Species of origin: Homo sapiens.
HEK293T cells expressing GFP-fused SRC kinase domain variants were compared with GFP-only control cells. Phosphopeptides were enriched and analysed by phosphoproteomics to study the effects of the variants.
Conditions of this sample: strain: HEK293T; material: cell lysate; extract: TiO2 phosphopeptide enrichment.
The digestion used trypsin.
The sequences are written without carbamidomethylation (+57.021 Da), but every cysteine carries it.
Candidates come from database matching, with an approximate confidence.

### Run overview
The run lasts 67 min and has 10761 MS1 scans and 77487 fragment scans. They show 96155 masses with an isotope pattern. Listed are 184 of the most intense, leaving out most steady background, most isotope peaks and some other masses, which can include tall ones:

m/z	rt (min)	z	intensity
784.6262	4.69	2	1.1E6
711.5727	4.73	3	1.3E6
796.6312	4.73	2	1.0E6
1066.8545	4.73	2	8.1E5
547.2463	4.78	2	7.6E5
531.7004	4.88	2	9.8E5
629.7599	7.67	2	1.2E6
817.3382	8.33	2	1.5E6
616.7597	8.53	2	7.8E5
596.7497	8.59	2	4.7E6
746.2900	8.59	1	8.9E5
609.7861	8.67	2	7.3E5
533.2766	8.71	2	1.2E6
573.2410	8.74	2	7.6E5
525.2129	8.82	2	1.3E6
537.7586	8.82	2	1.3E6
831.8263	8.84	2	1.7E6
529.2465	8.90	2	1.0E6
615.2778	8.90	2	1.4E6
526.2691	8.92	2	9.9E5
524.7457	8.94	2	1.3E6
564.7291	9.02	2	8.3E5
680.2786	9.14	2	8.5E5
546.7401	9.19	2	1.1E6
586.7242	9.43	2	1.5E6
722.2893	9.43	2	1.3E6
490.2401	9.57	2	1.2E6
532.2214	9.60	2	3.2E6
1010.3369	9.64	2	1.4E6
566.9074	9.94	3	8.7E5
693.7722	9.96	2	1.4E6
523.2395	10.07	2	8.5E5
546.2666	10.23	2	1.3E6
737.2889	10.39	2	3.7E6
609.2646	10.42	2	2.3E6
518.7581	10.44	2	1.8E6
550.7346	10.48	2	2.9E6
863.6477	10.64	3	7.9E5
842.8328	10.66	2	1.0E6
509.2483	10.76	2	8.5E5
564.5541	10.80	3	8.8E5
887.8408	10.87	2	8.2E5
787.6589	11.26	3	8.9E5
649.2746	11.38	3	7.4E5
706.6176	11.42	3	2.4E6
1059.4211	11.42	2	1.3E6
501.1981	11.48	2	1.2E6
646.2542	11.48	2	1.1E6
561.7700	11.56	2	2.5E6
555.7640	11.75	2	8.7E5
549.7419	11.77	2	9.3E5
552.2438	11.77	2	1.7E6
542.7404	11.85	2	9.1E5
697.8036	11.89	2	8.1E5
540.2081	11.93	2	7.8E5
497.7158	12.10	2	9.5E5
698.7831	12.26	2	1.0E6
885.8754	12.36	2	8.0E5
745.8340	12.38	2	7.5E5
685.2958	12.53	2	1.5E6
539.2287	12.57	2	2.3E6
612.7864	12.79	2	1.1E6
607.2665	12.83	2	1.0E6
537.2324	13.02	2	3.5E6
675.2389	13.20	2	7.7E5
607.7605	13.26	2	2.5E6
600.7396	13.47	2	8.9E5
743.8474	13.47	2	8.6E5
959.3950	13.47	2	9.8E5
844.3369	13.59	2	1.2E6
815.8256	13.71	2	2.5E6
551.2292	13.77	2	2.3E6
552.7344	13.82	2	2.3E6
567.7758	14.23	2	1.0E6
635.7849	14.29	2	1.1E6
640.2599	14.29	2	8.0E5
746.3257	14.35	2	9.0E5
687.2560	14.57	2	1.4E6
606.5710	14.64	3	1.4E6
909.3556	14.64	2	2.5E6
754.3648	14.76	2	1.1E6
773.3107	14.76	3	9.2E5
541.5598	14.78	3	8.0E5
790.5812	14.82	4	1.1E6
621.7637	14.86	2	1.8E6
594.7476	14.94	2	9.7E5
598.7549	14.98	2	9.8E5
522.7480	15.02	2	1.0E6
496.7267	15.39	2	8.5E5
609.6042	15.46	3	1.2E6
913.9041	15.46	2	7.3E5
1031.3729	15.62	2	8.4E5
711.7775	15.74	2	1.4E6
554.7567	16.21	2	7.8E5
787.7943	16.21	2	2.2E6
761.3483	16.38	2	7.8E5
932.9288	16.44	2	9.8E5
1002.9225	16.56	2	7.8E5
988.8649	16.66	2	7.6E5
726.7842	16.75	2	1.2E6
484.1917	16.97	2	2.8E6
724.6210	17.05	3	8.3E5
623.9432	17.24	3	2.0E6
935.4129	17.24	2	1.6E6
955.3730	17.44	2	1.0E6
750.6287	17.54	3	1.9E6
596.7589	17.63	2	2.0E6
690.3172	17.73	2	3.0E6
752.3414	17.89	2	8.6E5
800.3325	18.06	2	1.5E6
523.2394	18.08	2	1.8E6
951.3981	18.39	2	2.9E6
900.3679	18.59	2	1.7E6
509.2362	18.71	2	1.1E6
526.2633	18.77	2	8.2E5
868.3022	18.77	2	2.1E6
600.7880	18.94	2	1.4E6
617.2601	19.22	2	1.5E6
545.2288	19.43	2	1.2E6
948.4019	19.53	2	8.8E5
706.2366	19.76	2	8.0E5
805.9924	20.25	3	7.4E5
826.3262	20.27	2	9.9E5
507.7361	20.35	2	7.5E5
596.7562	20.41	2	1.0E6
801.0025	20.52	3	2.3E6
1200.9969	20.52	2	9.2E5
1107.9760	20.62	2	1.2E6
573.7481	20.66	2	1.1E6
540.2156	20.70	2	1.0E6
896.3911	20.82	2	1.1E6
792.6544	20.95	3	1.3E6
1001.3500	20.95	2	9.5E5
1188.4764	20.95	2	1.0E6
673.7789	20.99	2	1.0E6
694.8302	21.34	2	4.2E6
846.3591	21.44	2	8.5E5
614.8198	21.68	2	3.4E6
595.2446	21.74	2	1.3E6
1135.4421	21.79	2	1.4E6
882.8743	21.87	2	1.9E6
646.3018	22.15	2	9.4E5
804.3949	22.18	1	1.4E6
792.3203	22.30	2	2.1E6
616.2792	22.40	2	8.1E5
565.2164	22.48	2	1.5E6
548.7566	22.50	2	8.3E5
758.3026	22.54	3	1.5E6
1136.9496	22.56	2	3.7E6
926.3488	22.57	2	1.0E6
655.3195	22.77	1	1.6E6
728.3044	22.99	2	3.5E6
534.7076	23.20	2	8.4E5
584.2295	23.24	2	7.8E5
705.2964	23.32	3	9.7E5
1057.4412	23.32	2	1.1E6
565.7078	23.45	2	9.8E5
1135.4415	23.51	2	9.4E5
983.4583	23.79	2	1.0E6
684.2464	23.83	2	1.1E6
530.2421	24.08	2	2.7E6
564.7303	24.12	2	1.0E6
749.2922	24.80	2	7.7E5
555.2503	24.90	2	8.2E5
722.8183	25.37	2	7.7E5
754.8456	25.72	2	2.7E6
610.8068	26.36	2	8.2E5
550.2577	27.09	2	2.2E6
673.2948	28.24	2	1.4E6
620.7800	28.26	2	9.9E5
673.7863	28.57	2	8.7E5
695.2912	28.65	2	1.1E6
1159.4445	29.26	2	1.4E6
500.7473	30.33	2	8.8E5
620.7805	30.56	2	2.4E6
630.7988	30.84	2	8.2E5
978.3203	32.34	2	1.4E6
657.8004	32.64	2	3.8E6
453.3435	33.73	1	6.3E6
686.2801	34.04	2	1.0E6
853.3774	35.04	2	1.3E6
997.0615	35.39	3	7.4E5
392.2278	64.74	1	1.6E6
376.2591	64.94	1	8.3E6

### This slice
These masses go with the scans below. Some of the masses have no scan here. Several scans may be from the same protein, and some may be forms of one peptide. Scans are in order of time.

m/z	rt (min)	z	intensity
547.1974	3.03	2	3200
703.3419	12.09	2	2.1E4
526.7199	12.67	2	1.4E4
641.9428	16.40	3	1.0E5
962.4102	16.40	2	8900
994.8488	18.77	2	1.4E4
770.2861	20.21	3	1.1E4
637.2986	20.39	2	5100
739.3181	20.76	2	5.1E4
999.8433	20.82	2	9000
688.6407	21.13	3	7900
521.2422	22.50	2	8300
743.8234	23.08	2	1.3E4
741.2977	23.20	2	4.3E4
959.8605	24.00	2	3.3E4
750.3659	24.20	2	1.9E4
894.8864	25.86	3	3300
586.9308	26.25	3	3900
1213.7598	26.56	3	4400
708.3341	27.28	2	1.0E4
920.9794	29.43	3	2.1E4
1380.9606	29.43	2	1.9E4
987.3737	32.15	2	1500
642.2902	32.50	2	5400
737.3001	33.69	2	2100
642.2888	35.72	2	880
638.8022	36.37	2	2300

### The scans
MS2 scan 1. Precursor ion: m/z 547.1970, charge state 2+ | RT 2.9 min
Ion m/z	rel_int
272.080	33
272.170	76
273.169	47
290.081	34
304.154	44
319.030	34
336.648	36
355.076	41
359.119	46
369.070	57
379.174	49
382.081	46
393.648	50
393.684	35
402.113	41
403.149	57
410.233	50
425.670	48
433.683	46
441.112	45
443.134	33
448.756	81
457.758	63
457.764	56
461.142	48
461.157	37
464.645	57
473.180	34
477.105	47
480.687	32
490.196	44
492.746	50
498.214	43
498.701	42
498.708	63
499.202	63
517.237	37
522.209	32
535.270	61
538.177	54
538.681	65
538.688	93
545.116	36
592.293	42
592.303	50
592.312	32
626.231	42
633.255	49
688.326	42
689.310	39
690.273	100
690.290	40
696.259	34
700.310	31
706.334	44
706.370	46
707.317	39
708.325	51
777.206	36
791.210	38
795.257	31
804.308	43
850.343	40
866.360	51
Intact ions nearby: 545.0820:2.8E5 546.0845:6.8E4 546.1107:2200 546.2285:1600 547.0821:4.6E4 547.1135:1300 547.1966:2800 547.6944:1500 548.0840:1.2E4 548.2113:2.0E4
Call: (+42.01)-SCNGGS(+79.97)HPR (very high, 99%)
Interpreted peaks:
y2 272.170
b2 290.081
y7-H2O++ 393.648
internal S(+79.97)HP 402.113
y8-H3PO4++ 433.683
b4-H2O 443.134
b4 461.142
parent-H3PO4++ 498.214
y5-H3PO4 535.270
parent-NH3++ 538.688
y6-H3PO4 592.293
y5 633.255
y6 690.273
y7-H3PO4 706.334
y7 804.308
y8-H3PO4 866.360

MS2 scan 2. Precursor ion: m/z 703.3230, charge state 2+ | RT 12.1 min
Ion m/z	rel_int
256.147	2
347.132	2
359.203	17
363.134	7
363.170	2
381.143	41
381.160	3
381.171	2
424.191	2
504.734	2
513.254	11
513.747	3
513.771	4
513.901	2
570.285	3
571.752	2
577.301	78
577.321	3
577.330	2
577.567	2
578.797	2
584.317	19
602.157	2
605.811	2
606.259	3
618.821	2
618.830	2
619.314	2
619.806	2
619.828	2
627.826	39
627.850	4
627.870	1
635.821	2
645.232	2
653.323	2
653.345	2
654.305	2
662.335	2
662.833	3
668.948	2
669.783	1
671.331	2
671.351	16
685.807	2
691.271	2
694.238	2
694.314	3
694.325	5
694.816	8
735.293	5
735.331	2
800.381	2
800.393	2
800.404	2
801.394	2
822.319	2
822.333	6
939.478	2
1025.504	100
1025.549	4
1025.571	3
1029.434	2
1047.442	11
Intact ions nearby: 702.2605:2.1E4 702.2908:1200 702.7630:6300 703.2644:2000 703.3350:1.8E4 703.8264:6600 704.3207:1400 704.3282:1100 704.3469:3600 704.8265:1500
Call: unassigned

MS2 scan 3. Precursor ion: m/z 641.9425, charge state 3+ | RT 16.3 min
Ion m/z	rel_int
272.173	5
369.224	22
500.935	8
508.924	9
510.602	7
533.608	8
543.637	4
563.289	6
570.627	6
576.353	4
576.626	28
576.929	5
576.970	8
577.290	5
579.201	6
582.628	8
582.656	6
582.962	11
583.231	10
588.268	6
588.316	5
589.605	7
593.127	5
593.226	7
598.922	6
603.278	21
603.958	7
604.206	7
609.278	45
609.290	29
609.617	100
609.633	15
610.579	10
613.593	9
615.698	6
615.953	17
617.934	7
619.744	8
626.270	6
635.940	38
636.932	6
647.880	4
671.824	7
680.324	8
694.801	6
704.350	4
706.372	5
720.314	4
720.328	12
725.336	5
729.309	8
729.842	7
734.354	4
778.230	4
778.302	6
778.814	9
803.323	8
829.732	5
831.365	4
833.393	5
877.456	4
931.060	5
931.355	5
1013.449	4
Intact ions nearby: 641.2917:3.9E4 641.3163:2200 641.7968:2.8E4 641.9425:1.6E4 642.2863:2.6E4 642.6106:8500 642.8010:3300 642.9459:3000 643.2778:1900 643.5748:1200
Call: EGDVLRRS(+79.97)EEHS(+79.97)PPR (high, 90%)
Interpreted peaks:
y2 272.173
y3 369.224
b10-H3PO4++ 577.290
parent-H3PO4+++ 609.278
b10++ 626.270
parent-H2O+++ 635.940
b11++ 694.801
y6-H3PO4 704.350
b12-H3PO4++ 729.309
b12++ 778.302
y7-H3PO4 833.393
y7 931.355

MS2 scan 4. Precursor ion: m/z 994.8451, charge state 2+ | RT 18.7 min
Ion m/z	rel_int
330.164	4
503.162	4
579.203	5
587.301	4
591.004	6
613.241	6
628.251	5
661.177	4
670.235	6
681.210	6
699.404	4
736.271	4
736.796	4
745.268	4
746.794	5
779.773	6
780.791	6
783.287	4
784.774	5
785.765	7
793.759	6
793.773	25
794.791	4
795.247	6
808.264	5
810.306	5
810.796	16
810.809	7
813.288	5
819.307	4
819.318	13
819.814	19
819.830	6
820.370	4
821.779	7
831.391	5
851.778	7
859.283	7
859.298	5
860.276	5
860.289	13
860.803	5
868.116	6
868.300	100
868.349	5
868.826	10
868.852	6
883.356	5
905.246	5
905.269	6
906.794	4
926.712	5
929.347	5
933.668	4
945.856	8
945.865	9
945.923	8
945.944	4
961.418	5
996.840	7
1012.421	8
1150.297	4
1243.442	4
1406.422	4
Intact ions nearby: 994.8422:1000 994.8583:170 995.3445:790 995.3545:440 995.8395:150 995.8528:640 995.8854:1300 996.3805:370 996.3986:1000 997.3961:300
Call: none found

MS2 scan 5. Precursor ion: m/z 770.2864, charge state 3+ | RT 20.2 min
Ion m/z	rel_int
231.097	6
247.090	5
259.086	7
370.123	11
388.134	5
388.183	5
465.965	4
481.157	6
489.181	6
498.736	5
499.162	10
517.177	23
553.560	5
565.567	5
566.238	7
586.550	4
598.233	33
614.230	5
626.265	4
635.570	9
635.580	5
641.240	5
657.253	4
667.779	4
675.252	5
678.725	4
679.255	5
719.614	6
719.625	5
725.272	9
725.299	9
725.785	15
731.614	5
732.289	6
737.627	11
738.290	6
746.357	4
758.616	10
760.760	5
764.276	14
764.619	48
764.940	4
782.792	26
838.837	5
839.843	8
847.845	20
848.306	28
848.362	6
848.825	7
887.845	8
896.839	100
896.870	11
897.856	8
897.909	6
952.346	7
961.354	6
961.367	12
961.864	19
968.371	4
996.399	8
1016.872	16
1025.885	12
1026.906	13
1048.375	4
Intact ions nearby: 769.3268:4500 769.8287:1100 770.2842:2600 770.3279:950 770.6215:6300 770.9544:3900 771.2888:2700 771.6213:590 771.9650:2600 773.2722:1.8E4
Call: EEEEPMDTSS(+79.97)VTHTEHY(+79.97)K (very low, 10%) / EEEEPMDTSSVTHT(+79.97)EHY(+79.97)K (very low, 10%) / EEEEPMDTSSVT(+79.97)HTEHY(+79.97)K (very low, 10%) / EEEEPMDT(+79.97)SSVTHTEHY(+79.97)K (very low, 10%)
The fragments leave the site open.
Interpreted peaks for the leading candidate:
a2 231.097
b3-H2O 370.123
b3 388.134
a4 489.181
b4-H2O 499.162
b4 517.177
b5 614.230
y15+++ 641.240
y11++ 725.272
parent-H3PO4+++ 737.627
parent-H2O+++ 764.276
parent-NH3+++ 764.619
y12++ 782.792
y14-H3PO4++ 847.845
y13++ 848.306
y14-H2O++ 887.845
y14++ 896.839
y15-H2O++ 952.346
b8 961.354
y16-H2O++ 1016.872
y16++ 1025.885
b9 1048.375

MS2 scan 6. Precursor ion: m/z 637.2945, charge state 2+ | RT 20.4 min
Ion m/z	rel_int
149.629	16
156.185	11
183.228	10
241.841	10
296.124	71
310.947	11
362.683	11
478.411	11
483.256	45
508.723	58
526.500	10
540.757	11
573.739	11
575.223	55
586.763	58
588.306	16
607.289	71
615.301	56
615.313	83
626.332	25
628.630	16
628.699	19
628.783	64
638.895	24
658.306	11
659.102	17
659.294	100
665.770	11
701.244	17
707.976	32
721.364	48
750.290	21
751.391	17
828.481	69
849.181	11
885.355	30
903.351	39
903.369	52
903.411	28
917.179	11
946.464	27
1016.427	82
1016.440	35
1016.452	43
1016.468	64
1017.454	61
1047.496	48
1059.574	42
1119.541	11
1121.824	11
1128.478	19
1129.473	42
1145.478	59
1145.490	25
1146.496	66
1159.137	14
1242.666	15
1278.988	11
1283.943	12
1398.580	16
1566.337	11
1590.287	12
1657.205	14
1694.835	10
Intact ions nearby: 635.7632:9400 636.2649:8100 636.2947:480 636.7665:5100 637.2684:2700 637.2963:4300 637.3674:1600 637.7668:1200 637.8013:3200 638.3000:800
Call: KEIEDLQY(+79.97)R (high, 95%)
Interpreted peaks:
y7++ 508.723
parent-H3PO4++ 588.306
b5 615.301
parent-NH3++ 628.783
y4 659.294
y6-H2O 885.355
y6 903.369
y7 1016.440
y8-NH3 1128.478
y8 1145.490

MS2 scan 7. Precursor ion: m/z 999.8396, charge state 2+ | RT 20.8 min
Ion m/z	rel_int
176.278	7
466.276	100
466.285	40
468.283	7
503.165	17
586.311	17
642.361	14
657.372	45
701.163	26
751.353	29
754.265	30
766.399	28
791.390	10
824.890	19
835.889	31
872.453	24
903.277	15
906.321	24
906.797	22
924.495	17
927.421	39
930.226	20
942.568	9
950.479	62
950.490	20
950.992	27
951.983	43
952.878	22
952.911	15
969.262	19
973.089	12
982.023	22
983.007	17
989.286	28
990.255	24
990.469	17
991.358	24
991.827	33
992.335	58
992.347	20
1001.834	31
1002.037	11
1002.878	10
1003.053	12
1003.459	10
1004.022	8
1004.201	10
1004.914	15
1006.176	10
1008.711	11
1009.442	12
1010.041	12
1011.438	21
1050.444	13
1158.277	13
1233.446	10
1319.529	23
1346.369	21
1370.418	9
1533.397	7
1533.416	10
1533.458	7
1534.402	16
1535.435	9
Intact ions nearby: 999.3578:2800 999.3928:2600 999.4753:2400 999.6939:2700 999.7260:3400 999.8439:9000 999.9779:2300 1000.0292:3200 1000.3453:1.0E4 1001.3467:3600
Call: no peptide assigned

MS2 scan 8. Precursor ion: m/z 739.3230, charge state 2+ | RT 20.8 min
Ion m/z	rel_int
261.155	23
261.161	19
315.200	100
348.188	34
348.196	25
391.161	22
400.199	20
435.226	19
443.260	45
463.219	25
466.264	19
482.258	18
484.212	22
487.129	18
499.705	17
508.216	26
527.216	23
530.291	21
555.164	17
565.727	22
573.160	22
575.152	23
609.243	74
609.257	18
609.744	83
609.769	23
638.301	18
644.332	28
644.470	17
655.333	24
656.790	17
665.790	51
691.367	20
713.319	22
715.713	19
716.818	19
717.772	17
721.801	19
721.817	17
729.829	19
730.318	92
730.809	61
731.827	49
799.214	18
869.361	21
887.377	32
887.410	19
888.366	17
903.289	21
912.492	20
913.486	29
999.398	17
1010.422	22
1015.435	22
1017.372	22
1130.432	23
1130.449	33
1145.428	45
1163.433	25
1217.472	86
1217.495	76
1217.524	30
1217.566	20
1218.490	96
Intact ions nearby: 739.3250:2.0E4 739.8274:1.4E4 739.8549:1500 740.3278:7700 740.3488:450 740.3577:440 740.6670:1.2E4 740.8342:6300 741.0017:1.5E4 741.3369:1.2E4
Call: FLSDQY(+79.97)NSQPAK (very high, 99%)
Interpreted peaks:
b2 261.161
y3 315.200
b3 348.188
a4 435.226
y4 443.260
b4 463.219
y8-NH3++ 499.705
y8++ 508.216
y5 530.291
y9++ 565.727
y10++ 609.243
y10++ iso1 609.744
y6 644.332
y11-H2O++ 656.790
y11++ 665.790
parent-H2O++ 730.318
parent-NH3++ 730.809
y7-H2O 869.361
y7 887.377
y8 1015.435
b8-H2O 1017.372
y9 1130.449
b9-H2O 1145.428
b9 1163.433
y10 1217.472

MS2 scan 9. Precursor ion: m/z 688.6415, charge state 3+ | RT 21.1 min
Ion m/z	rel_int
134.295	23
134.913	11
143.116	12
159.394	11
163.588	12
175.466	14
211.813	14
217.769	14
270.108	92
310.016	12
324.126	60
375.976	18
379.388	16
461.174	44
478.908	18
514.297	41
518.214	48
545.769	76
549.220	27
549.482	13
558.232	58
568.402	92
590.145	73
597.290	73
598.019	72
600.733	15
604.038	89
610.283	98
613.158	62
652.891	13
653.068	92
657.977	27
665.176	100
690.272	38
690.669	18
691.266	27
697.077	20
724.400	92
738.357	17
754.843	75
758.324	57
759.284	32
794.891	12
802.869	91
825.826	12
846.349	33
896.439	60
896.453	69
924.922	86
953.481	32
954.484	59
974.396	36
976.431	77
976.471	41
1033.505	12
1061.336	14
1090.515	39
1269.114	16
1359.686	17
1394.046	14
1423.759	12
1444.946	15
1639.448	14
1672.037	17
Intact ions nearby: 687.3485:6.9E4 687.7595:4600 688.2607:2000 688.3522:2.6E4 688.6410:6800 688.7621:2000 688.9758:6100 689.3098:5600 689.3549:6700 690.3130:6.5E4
Call: LREPLDGDGHESAEPY(+79.97)AK (high, 90%)
Interpreted peaks:
y3 461.174
b10++ 545.769
y4 558.232
b11++ 610.283
b6 724.400
y6 758.324
b8 896.453
b9 953.481
y8 974.396
b10 1090.515

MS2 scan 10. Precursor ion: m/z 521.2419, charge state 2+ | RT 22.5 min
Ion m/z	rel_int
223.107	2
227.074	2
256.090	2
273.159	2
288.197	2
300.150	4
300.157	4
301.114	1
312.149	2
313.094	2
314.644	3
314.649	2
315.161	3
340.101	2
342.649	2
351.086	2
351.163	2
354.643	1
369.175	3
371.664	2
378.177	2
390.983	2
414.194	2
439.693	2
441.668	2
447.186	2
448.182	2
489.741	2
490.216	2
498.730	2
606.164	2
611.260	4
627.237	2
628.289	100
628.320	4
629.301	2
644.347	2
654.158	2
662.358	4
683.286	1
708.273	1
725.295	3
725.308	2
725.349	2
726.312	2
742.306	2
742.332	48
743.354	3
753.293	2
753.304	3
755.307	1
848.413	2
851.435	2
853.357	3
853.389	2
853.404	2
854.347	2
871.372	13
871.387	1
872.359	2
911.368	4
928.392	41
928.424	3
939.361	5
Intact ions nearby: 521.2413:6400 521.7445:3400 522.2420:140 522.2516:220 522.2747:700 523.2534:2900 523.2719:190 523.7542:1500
Call: LGENPY(+79.97)IR (very high, 99%)
Interpreted peaks:
b3 300.157
internal GEN 301.114
y4++ 314.649
y5++ 371.664
b4 414.194
y4-NH3 611.260
y4 628.289
y5-NH3 725.308
y5 742.332
y6-H2O 853.357
y6-NH3 854.347
y6 871.372
y7-NH3 911.368
y7 928.392

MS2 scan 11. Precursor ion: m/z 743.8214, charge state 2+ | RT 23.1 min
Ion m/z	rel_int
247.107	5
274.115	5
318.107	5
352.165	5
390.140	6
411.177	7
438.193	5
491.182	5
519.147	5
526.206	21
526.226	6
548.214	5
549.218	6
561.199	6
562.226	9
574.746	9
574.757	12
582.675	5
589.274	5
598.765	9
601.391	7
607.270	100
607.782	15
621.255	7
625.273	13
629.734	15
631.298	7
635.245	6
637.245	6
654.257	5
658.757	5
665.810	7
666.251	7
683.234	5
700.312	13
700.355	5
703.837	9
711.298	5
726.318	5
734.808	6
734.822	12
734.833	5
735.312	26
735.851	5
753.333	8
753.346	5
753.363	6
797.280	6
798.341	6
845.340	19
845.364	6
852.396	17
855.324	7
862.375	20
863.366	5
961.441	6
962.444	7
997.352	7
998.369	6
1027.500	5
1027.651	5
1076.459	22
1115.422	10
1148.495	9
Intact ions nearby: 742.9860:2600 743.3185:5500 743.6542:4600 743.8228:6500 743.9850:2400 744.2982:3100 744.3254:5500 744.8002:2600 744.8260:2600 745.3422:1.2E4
Call: SWHDVQVSSAY(+79.97)K (very high, 99%)
Interpreted peaks:
b2 274.115
internal HDV 352.165
y2 390.140
b3 411.177
b4 526.206
y4 548.214
y10++ 607.270
b5 625.273
y5 635.245
y11++ 700.312
parent-H2O++ 734.822
parent-NH3++ 735.312
b6 753.333
y7-NH3 845.340
b7 852.396
y7 862.375
y8 961.441
y8 iso1 962.444
y9 1076.459

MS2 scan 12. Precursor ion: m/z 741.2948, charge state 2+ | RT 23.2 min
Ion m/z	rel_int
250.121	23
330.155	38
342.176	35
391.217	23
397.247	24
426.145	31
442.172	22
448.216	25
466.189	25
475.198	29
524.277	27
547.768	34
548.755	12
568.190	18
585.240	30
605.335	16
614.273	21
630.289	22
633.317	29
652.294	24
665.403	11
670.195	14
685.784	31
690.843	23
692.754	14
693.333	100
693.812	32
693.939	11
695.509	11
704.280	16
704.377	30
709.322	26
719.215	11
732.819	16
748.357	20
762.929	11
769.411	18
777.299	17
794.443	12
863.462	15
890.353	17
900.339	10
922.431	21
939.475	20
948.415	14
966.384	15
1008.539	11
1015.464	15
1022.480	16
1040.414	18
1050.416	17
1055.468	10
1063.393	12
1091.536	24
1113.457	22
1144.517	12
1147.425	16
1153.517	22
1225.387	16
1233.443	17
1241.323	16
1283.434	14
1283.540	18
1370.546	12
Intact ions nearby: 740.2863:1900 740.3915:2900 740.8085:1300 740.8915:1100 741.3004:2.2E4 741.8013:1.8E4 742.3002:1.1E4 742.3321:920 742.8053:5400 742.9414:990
Call: VVY(+79.97)GDTDSVMCR (high, 90%)
Interpreted peaks:
b3 442.172
y3 466.189
y5 652.294
y8-NH3 966.384
y9 1040.414
b10 1147.425
y10 1283.434

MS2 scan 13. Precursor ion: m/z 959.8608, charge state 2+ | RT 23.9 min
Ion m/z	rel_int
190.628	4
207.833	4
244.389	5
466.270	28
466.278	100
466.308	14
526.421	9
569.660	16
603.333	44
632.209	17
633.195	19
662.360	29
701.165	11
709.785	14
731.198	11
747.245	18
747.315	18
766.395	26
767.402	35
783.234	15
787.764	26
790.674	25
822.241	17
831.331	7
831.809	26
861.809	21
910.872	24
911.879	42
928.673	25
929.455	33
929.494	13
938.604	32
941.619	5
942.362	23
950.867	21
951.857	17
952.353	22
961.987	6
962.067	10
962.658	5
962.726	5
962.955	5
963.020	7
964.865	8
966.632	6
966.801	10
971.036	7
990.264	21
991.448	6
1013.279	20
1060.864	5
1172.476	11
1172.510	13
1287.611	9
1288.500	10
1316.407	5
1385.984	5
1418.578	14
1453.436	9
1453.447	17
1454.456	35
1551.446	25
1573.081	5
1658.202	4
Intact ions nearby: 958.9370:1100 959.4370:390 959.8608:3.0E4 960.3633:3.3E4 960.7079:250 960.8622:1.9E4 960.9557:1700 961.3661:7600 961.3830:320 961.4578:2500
Call: STAY(+79.97)EDY(+79.97)YYHPPPR (low, 45%) / S(+79.97)TAYEDY(+79.97)YYHPPPR (very low, 30%) / S(+79.97)TAY(+79.97)EDYYYHPPPR (very low, 10%)
The fragments leave the site open.
Interpreted peaks for the leading candidate:
y4 466.278
y5 603.333
y6 766.395
parent-H3PO4++ 910.872
y7 929.455
parent-H2O++ 950.867
b7 990.264
y8 1172.476
b10 1453.436

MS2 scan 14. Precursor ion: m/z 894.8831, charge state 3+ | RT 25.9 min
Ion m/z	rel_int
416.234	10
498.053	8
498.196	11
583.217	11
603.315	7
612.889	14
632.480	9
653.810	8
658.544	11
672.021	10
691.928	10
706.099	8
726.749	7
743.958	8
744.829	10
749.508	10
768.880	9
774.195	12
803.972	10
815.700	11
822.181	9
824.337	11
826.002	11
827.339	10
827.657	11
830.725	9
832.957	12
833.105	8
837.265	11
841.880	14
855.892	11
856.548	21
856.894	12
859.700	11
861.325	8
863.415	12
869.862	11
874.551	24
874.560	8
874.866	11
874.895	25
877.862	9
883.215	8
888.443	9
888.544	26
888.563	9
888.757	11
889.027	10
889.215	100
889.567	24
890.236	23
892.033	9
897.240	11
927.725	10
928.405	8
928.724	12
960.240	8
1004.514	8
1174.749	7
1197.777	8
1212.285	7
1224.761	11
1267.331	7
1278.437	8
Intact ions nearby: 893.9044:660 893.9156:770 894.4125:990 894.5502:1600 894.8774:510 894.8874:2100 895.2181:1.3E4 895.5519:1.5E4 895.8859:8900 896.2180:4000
Call: NIAKLGKVSLISTGLTTLILGIVMAR (low, 60%)
Interpreted peaks:
b12++ 612.889
b14++ 691.928
parent-NH3+++ 889.215
b12 1224.761

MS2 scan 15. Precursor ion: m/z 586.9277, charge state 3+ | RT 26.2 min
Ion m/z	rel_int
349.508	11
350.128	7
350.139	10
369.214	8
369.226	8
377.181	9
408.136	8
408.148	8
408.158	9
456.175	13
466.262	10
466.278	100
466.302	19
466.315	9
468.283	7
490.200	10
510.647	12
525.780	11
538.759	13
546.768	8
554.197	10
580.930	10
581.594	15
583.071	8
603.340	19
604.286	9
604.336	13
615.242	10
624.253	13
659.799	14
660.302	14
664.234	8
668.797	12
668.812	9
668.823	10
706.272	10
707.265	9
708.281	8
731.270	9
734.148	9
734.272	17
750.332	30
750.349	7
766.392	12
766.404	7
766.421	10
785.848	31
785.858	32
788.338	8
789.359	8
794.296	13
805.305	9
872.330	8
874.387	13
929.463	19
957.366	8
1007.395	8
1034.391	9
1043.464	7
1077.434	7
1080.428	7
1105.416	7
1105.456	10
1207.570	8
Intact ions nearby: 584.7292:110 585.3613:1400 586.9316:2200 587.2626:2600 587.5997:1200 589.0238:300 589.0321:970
Call: STAYEDYYYHPPPR (high, 90%)
Interpreted peaks:
y3 369.226
y4 466.278
internal YYY 490.200
y8++ 546.768
parent-H2O+++ 580.930
y5 603.340
y9++ 604.286
y10-H2O++ 659.799
y10-H2O++ iso1 660.302
y10++ 668.797
y11++ 750.332
y6 766.404
y12++ 785.848
y7 929.463
y9 1207.570

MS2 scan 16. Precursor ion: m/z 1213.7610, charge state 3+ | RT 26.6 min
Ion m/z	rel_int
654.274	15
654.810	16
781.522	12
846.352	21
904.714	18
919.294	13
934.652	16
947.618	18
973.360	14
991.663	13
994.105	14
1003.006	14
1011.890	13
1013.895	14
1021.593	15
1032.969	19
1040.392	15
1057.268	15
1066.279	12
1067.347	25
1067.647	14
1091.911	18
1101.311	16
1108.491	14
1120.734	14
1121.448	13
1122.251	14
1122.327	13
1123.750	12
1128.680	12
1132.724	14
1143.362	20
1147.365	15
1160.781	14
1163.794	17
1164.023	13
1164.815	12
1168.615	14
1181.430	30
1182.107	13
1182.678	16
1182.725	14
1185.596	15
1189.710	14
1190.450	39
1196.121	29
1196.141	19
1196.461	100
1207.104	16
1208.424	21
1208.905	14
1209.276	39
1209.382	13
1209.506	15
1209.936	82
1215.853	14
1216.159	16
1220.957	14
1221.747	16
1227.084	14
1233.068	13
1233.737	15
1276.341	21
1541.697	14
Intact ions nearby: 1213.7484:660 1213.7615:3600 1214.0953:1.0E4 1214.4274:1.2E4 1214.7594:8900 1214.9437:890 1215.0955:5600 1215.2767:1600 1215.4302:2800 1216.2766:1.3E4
Call: no reliable match

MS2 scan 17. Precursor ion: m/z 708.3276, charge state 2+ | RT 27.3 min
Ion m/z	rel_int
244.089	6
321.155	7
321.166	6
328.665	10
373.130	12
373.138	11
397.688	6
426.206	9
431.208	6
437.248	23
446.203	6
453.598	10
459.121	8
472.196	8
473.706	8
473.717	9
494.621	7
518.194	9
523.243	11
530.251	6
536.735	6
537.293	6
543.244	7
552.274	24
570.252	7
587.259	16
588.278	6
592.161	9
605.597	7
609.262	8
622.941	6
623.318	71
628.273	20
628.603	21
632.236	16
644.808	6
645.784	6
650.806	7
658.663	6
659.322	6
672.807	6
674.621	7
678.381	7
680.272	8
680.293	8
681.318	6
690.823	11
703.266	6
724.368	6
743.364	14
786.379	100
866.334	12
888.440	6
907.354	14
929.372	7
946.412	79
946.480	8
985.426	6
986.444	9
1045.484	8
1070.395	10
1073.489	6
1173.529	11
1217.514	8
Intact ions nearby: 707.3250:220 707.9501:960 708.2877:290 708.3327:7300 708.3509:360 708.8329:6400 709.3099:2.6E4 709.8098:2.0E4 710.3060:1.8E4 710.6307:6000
Call: ELTSTCS(+79.97)PIISK (very low, 25%)
Interpreted peaks:
b4 431.208
y9++ 536.735
y10++ 587.259
parent-H3PO4++ 659.322
y6 724.368
y8 985.426
y10 1173.529

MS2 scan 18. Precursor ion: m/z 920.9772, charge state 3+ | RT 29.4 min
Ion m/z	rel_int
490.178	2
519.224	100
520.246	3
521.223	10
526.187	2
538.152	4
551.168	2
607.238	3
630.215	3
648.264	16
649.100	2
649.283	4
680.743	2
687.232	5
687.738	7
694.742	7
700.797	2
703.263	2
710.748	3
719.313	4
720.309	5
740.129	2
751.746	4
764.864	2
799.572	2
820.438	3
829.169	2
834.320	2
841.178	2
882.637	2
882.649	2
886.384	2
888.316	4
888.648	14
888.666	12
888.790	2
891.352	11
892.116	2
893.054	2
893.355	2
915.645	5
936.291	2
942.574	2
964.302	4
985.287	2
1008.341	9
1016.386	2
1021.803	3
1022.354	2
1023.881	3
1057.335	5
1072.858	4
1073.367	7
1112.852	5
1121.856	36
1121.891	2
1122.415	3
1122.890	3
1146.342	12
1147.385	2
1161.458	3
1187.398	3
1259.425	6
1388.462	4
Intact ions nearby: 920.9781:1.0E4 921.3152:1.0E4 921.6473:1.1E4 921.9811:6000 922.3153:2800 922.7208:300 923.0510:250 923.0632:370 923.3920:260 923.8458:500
Call: DHFY(+79.97)SDDDAIEADS(+79.97)EGDAEPCDK (high, 85%)
Interpreted peaks:
y4 519.224
b8++ 538.152
b10++ 630.215
y5 648.264
y12++ 687.232
y12++ iso1 687.738
b11++ 694.742
y6 719.313
y13++ 751.746
y7 834.320
y22+++ 882.637
parent-H3PO4+++ 888.316
y8 891.352
b16++ 964.302
b18-H3PO4++ 1008.341
b17++ 1021.803
b18++ 1057.335
b19-H3PO4++ 1072.858
b19-H3PO4++ iso1 1073.367
b19-H2O++ 1112.852
b19++ 1121.856
b9 1146.342
y10 1187.398
b10 1259.425
b11 1388.462

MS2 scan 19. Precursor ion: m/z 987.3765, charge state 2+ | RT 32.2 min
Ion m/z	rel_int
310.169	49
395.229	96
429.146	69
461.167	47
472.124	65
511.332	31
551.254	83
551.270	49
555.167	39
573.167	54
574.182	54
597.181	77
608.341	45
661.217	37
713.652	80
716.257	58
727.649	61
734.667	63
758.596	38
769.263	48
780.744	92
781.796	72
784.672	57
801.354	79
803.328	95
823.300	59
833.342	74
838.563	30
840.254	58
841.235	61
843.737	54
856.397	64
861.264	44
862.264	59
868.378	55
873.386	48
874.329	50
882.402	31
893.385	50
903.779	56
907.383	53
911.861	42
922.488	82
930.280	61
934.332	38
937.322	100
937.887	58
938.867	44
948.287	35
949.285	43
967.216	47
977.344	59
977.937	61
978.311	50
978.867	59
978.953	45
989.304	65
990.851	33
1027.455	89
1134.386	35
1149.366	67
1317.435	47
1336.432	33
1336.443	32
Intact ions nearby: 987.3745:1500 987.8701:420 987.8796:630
Call: GGGGY(+79.97)TCQSGSGWDEFTK (high, 90%)
Interpreted peaks:
y3 395.229
b5 472.124
b6-H2O 555.167
b6 573.167
b8 861.264
y7 882.402
b9-H2O 930.280
b9 948.287
parent-NH3++ 978.867
b12 1149.366
b13-H2O 1317.435

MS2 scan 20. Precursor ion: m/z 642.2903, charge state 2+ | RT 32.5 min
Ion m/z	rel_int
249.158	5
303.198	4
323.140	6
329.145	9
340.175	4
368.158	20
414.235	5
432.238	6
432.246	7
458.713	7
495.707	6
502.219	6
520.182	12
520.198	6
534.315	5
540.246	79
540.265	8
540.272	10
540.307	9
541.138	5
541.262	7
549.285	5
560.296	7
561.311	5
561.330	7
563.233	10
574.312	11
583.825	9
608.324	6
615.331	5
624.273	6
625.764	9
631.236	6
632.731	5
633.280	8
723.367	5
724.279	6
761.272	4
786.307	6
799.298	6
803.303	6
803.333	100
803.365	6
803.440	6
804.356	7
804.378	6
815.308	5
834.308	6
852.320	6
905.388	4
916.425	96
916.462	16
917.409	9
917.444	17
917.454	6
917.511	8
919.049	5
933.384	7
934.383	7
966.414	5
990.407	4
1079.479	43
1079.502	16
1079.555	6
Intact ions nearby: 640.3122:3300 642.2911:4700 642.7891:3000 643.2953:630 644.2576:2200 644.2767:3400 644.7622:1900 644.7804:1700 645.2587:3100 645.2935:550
Call: GFYIY(+79.97)QEGVK (very high, 99%)
Interpreted peaks:
y3 303.198
b3 368.158
y4-H2O 414.235
y4 432.246
y7++ 458.713
internal YIY(+79.97) 520.182
y8++ 540.246
y5 560.296
parent-H2O++ 633.280
b5 724.279
y6-NH3 786.307
y6 803.333
b6-H2O 834.308
b6 852.320
y7 916.425
y8 1079.479

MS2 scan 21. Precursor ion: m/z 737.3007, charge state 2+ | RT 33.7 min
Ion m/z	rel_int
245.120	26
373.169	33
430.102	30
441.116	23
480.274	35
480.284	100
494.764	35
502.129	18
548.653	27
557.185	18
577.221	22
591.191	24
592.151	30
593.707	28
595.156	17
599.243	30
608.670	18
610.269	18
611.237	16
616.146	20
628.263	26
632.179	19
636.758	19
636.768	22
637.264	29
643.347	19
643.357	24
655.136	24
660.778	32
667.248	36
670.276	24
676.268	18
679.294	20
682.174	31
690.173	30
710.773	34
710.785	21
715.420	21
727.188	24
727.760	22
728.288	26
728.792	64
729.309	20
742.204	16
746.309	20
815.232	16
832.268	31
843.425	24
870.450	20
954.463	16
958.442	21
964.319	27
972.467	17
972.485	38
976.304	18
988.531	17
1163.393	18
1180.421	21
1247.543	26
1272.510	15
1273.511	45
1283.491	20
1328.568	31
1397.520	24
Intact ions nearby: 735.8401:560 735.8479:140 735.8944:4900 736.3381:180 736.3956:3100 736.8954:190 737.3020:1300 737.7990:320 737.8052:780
Call: SNGY(+79.97)EEAYSVFK (very high, 98%)
Interpreted peaks:
internal GY(+79.97)E 430.102
y4 480.284
b4 502.129
y9-H2O++ 599.243
y10++ 636.768
y10++ iso1 637.264
y5 643.347
parent-H2O++ 728.288
parent-NH3++ 728.792
b6-H2O 742.204
y7 843.425
y8-H2O 954.463
y8 972.467
b8-H2O 976.304
b10-NH3 1163.393
b10 1180.421
y10 1272.510

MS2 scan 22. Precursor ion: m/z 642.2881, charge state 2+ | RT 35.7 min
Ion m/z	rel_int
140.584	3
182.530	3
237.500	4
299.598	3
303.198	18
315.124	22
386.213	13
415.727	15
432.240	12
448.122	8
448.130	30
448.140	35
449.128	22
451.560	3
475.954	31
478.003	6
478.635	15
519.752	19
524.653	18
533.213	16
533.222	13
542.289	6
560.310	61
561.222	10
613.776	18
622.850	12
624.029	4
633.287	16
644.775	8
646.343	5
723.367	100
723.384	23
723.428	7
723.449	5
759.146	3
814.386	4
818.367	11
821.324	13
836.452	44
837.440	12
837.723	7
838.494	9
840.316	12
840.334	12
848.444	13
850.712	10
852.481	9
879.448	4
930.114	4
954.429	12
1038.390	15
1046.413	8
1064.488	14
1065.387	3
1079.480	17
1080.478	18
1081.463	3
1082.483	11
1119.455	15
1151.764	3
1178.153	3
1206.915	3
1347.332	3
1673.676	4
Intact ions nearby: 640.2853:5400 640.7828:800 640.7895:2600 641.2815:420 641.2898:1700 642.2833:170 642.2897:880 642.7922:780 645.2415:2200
The same precursor as scan 20, but 3 min later. A modification may sit on another residue here, which would move the fragments between the two sites. Shared peaks include that scan's y3, y4, y5 and y8.
Call: GFY(+79.97)IYQEGVK (very high, 99%)
Interpreted peaks:
y3 303.198
y4 432.240
b3 448.130
y5-H2O 542.289
y5 560.310
y9++ 613.776
parent-H2O++ 633.287
y6 723.367
y7 836.452
b8 1038.390
y8 1079.480
y8 iso1 1080.478
b9-H2O 1119.455

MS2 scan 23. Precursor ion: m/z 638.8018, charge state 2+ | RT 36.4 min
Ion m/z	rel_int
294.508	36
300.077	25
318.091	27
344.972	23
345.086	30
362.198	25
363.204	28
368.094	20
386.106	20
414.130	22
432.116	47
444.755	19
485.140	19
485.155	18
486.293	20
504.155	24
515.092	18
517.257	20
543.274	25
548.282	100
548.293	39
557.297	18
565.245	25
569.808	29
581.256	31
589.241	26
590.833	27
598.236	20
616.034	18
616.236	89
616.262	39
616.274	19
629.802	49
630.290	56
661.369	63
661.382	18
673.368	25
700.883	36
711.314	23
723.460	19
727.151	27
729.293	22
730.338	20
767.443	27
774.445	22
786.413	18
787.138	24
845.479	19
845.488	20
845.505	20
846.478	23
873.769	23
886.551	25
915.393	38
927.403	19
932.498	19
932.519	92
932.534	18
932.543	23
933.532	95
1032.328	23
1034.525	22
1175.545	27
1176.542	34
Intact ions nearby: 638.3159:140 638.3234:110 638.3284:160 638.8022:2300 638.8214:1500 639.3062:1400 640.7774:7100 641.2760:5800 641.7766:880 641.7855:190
Call: TY(+79.97)SALIWTNK (very high, 99%)
Interpreted peaks:
b2 345.086
y3 362.198
b3 432.116
b4-H2O 485.140
y4 548.282
b5 616.236
parent-H2O++ 629.802
parent-NH3++ 630.290
y5 661.369
b6-H2O 711.314
y6 774.445
y7 845.488
b7 915.393
y8 932.519
y9 1175.545
y9 iso1 1176.542

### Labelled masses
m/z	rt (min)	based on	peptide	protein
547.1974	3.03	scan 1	(+42.01)-SCNGGS(+79.97)HPR	DSP
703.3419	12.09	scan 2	unassigned	-
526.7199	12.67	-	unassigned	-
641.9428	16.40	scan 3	EGDVLRRS(+79.97)EEHS(+79.97)PPR	RBM12B
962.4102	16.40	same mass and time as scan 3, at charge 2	EGDVLRRS(+79.97)EEHS(+79.97)PPR	RBM12B
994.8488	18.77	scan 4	unassigned	-
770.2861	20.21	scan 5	EEEEPMDTSS(+79.97)VTHTEHY(+79.97)K (only a guess)	HNRNPR, if the peptide is right
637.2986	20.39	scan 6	KEIEDLQY(+79.97)R	RADX
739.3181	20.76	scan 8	FLSDQY(+79.97)NSQPAK	RADX
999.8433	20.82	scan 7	unassigned	-
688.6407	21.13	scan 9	LREPLDGDGHESAEPY(+79.97)AK	RNASEH1
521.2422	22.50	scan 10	LGENPY(+79.97)IR	RBM22
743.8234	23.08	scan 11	SWHDVQVSSAY(+79.97)K	a variant or close relative of TPD52L2
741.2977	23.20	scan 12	VVY(+79.97)GDTDSVMCR	POLD1
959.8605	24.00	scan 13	STAY(+79.97)EDY(+79.97)YYHPPPR (site uncertain)	HNRNPR
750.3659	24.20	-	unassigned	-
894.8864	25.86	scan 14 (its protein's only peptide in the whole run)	NIAKLGKVSLISTGLTTLILGIVMAR (uncertain)	SLC38A11, if the peptide is right (rests on one peptide)
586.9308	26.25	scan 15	STAYEDYYYHPPPR	HNRNPR
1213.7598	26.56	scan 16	unassigned	-
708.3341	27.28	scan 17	ELTSTCS(+79.97)PIISK (only a guess)	HSPA4, if the peptide is right
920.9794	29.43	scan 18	DHFY(+79.97)SDDDAIEADS(+79.97)EGDAEPCDK	RRP15
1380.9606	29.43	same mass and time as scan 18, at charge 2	DHFY(+79.97)SDDDAIEADS(+79.97)EGDAEPCDK	RRP15
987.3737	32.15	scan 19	GGGGY(+79.97)TCQSGSGWDEFTK	DSP
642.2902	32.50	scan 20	GFYIY(+79.97)QEGVK	HADHA
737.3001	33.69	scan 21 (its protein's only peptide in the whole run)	SNGY(+79.97)EEAYSVFK	PAFAH1B1 (rests on one peptide)
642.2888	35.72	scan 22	GFY(+79.97)IYQEGVK	HADHA
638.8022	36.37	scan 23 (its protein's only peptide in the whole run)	TY(+79.97)SALIWTNK	PUS10 (rests on one peptide)

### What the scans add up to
- Scans 1 and 19: 2 peptides of Desmoplakin (DSP, P15924). These scans cover residues 2-10 and 168-185 of its 2871 residues.
- Scans 6 and 8: 2 peptides of RPA-related protein RADX (RADX, Q6NSI4). These scans cover residues 537-545 and 717-728 of its 855 residues.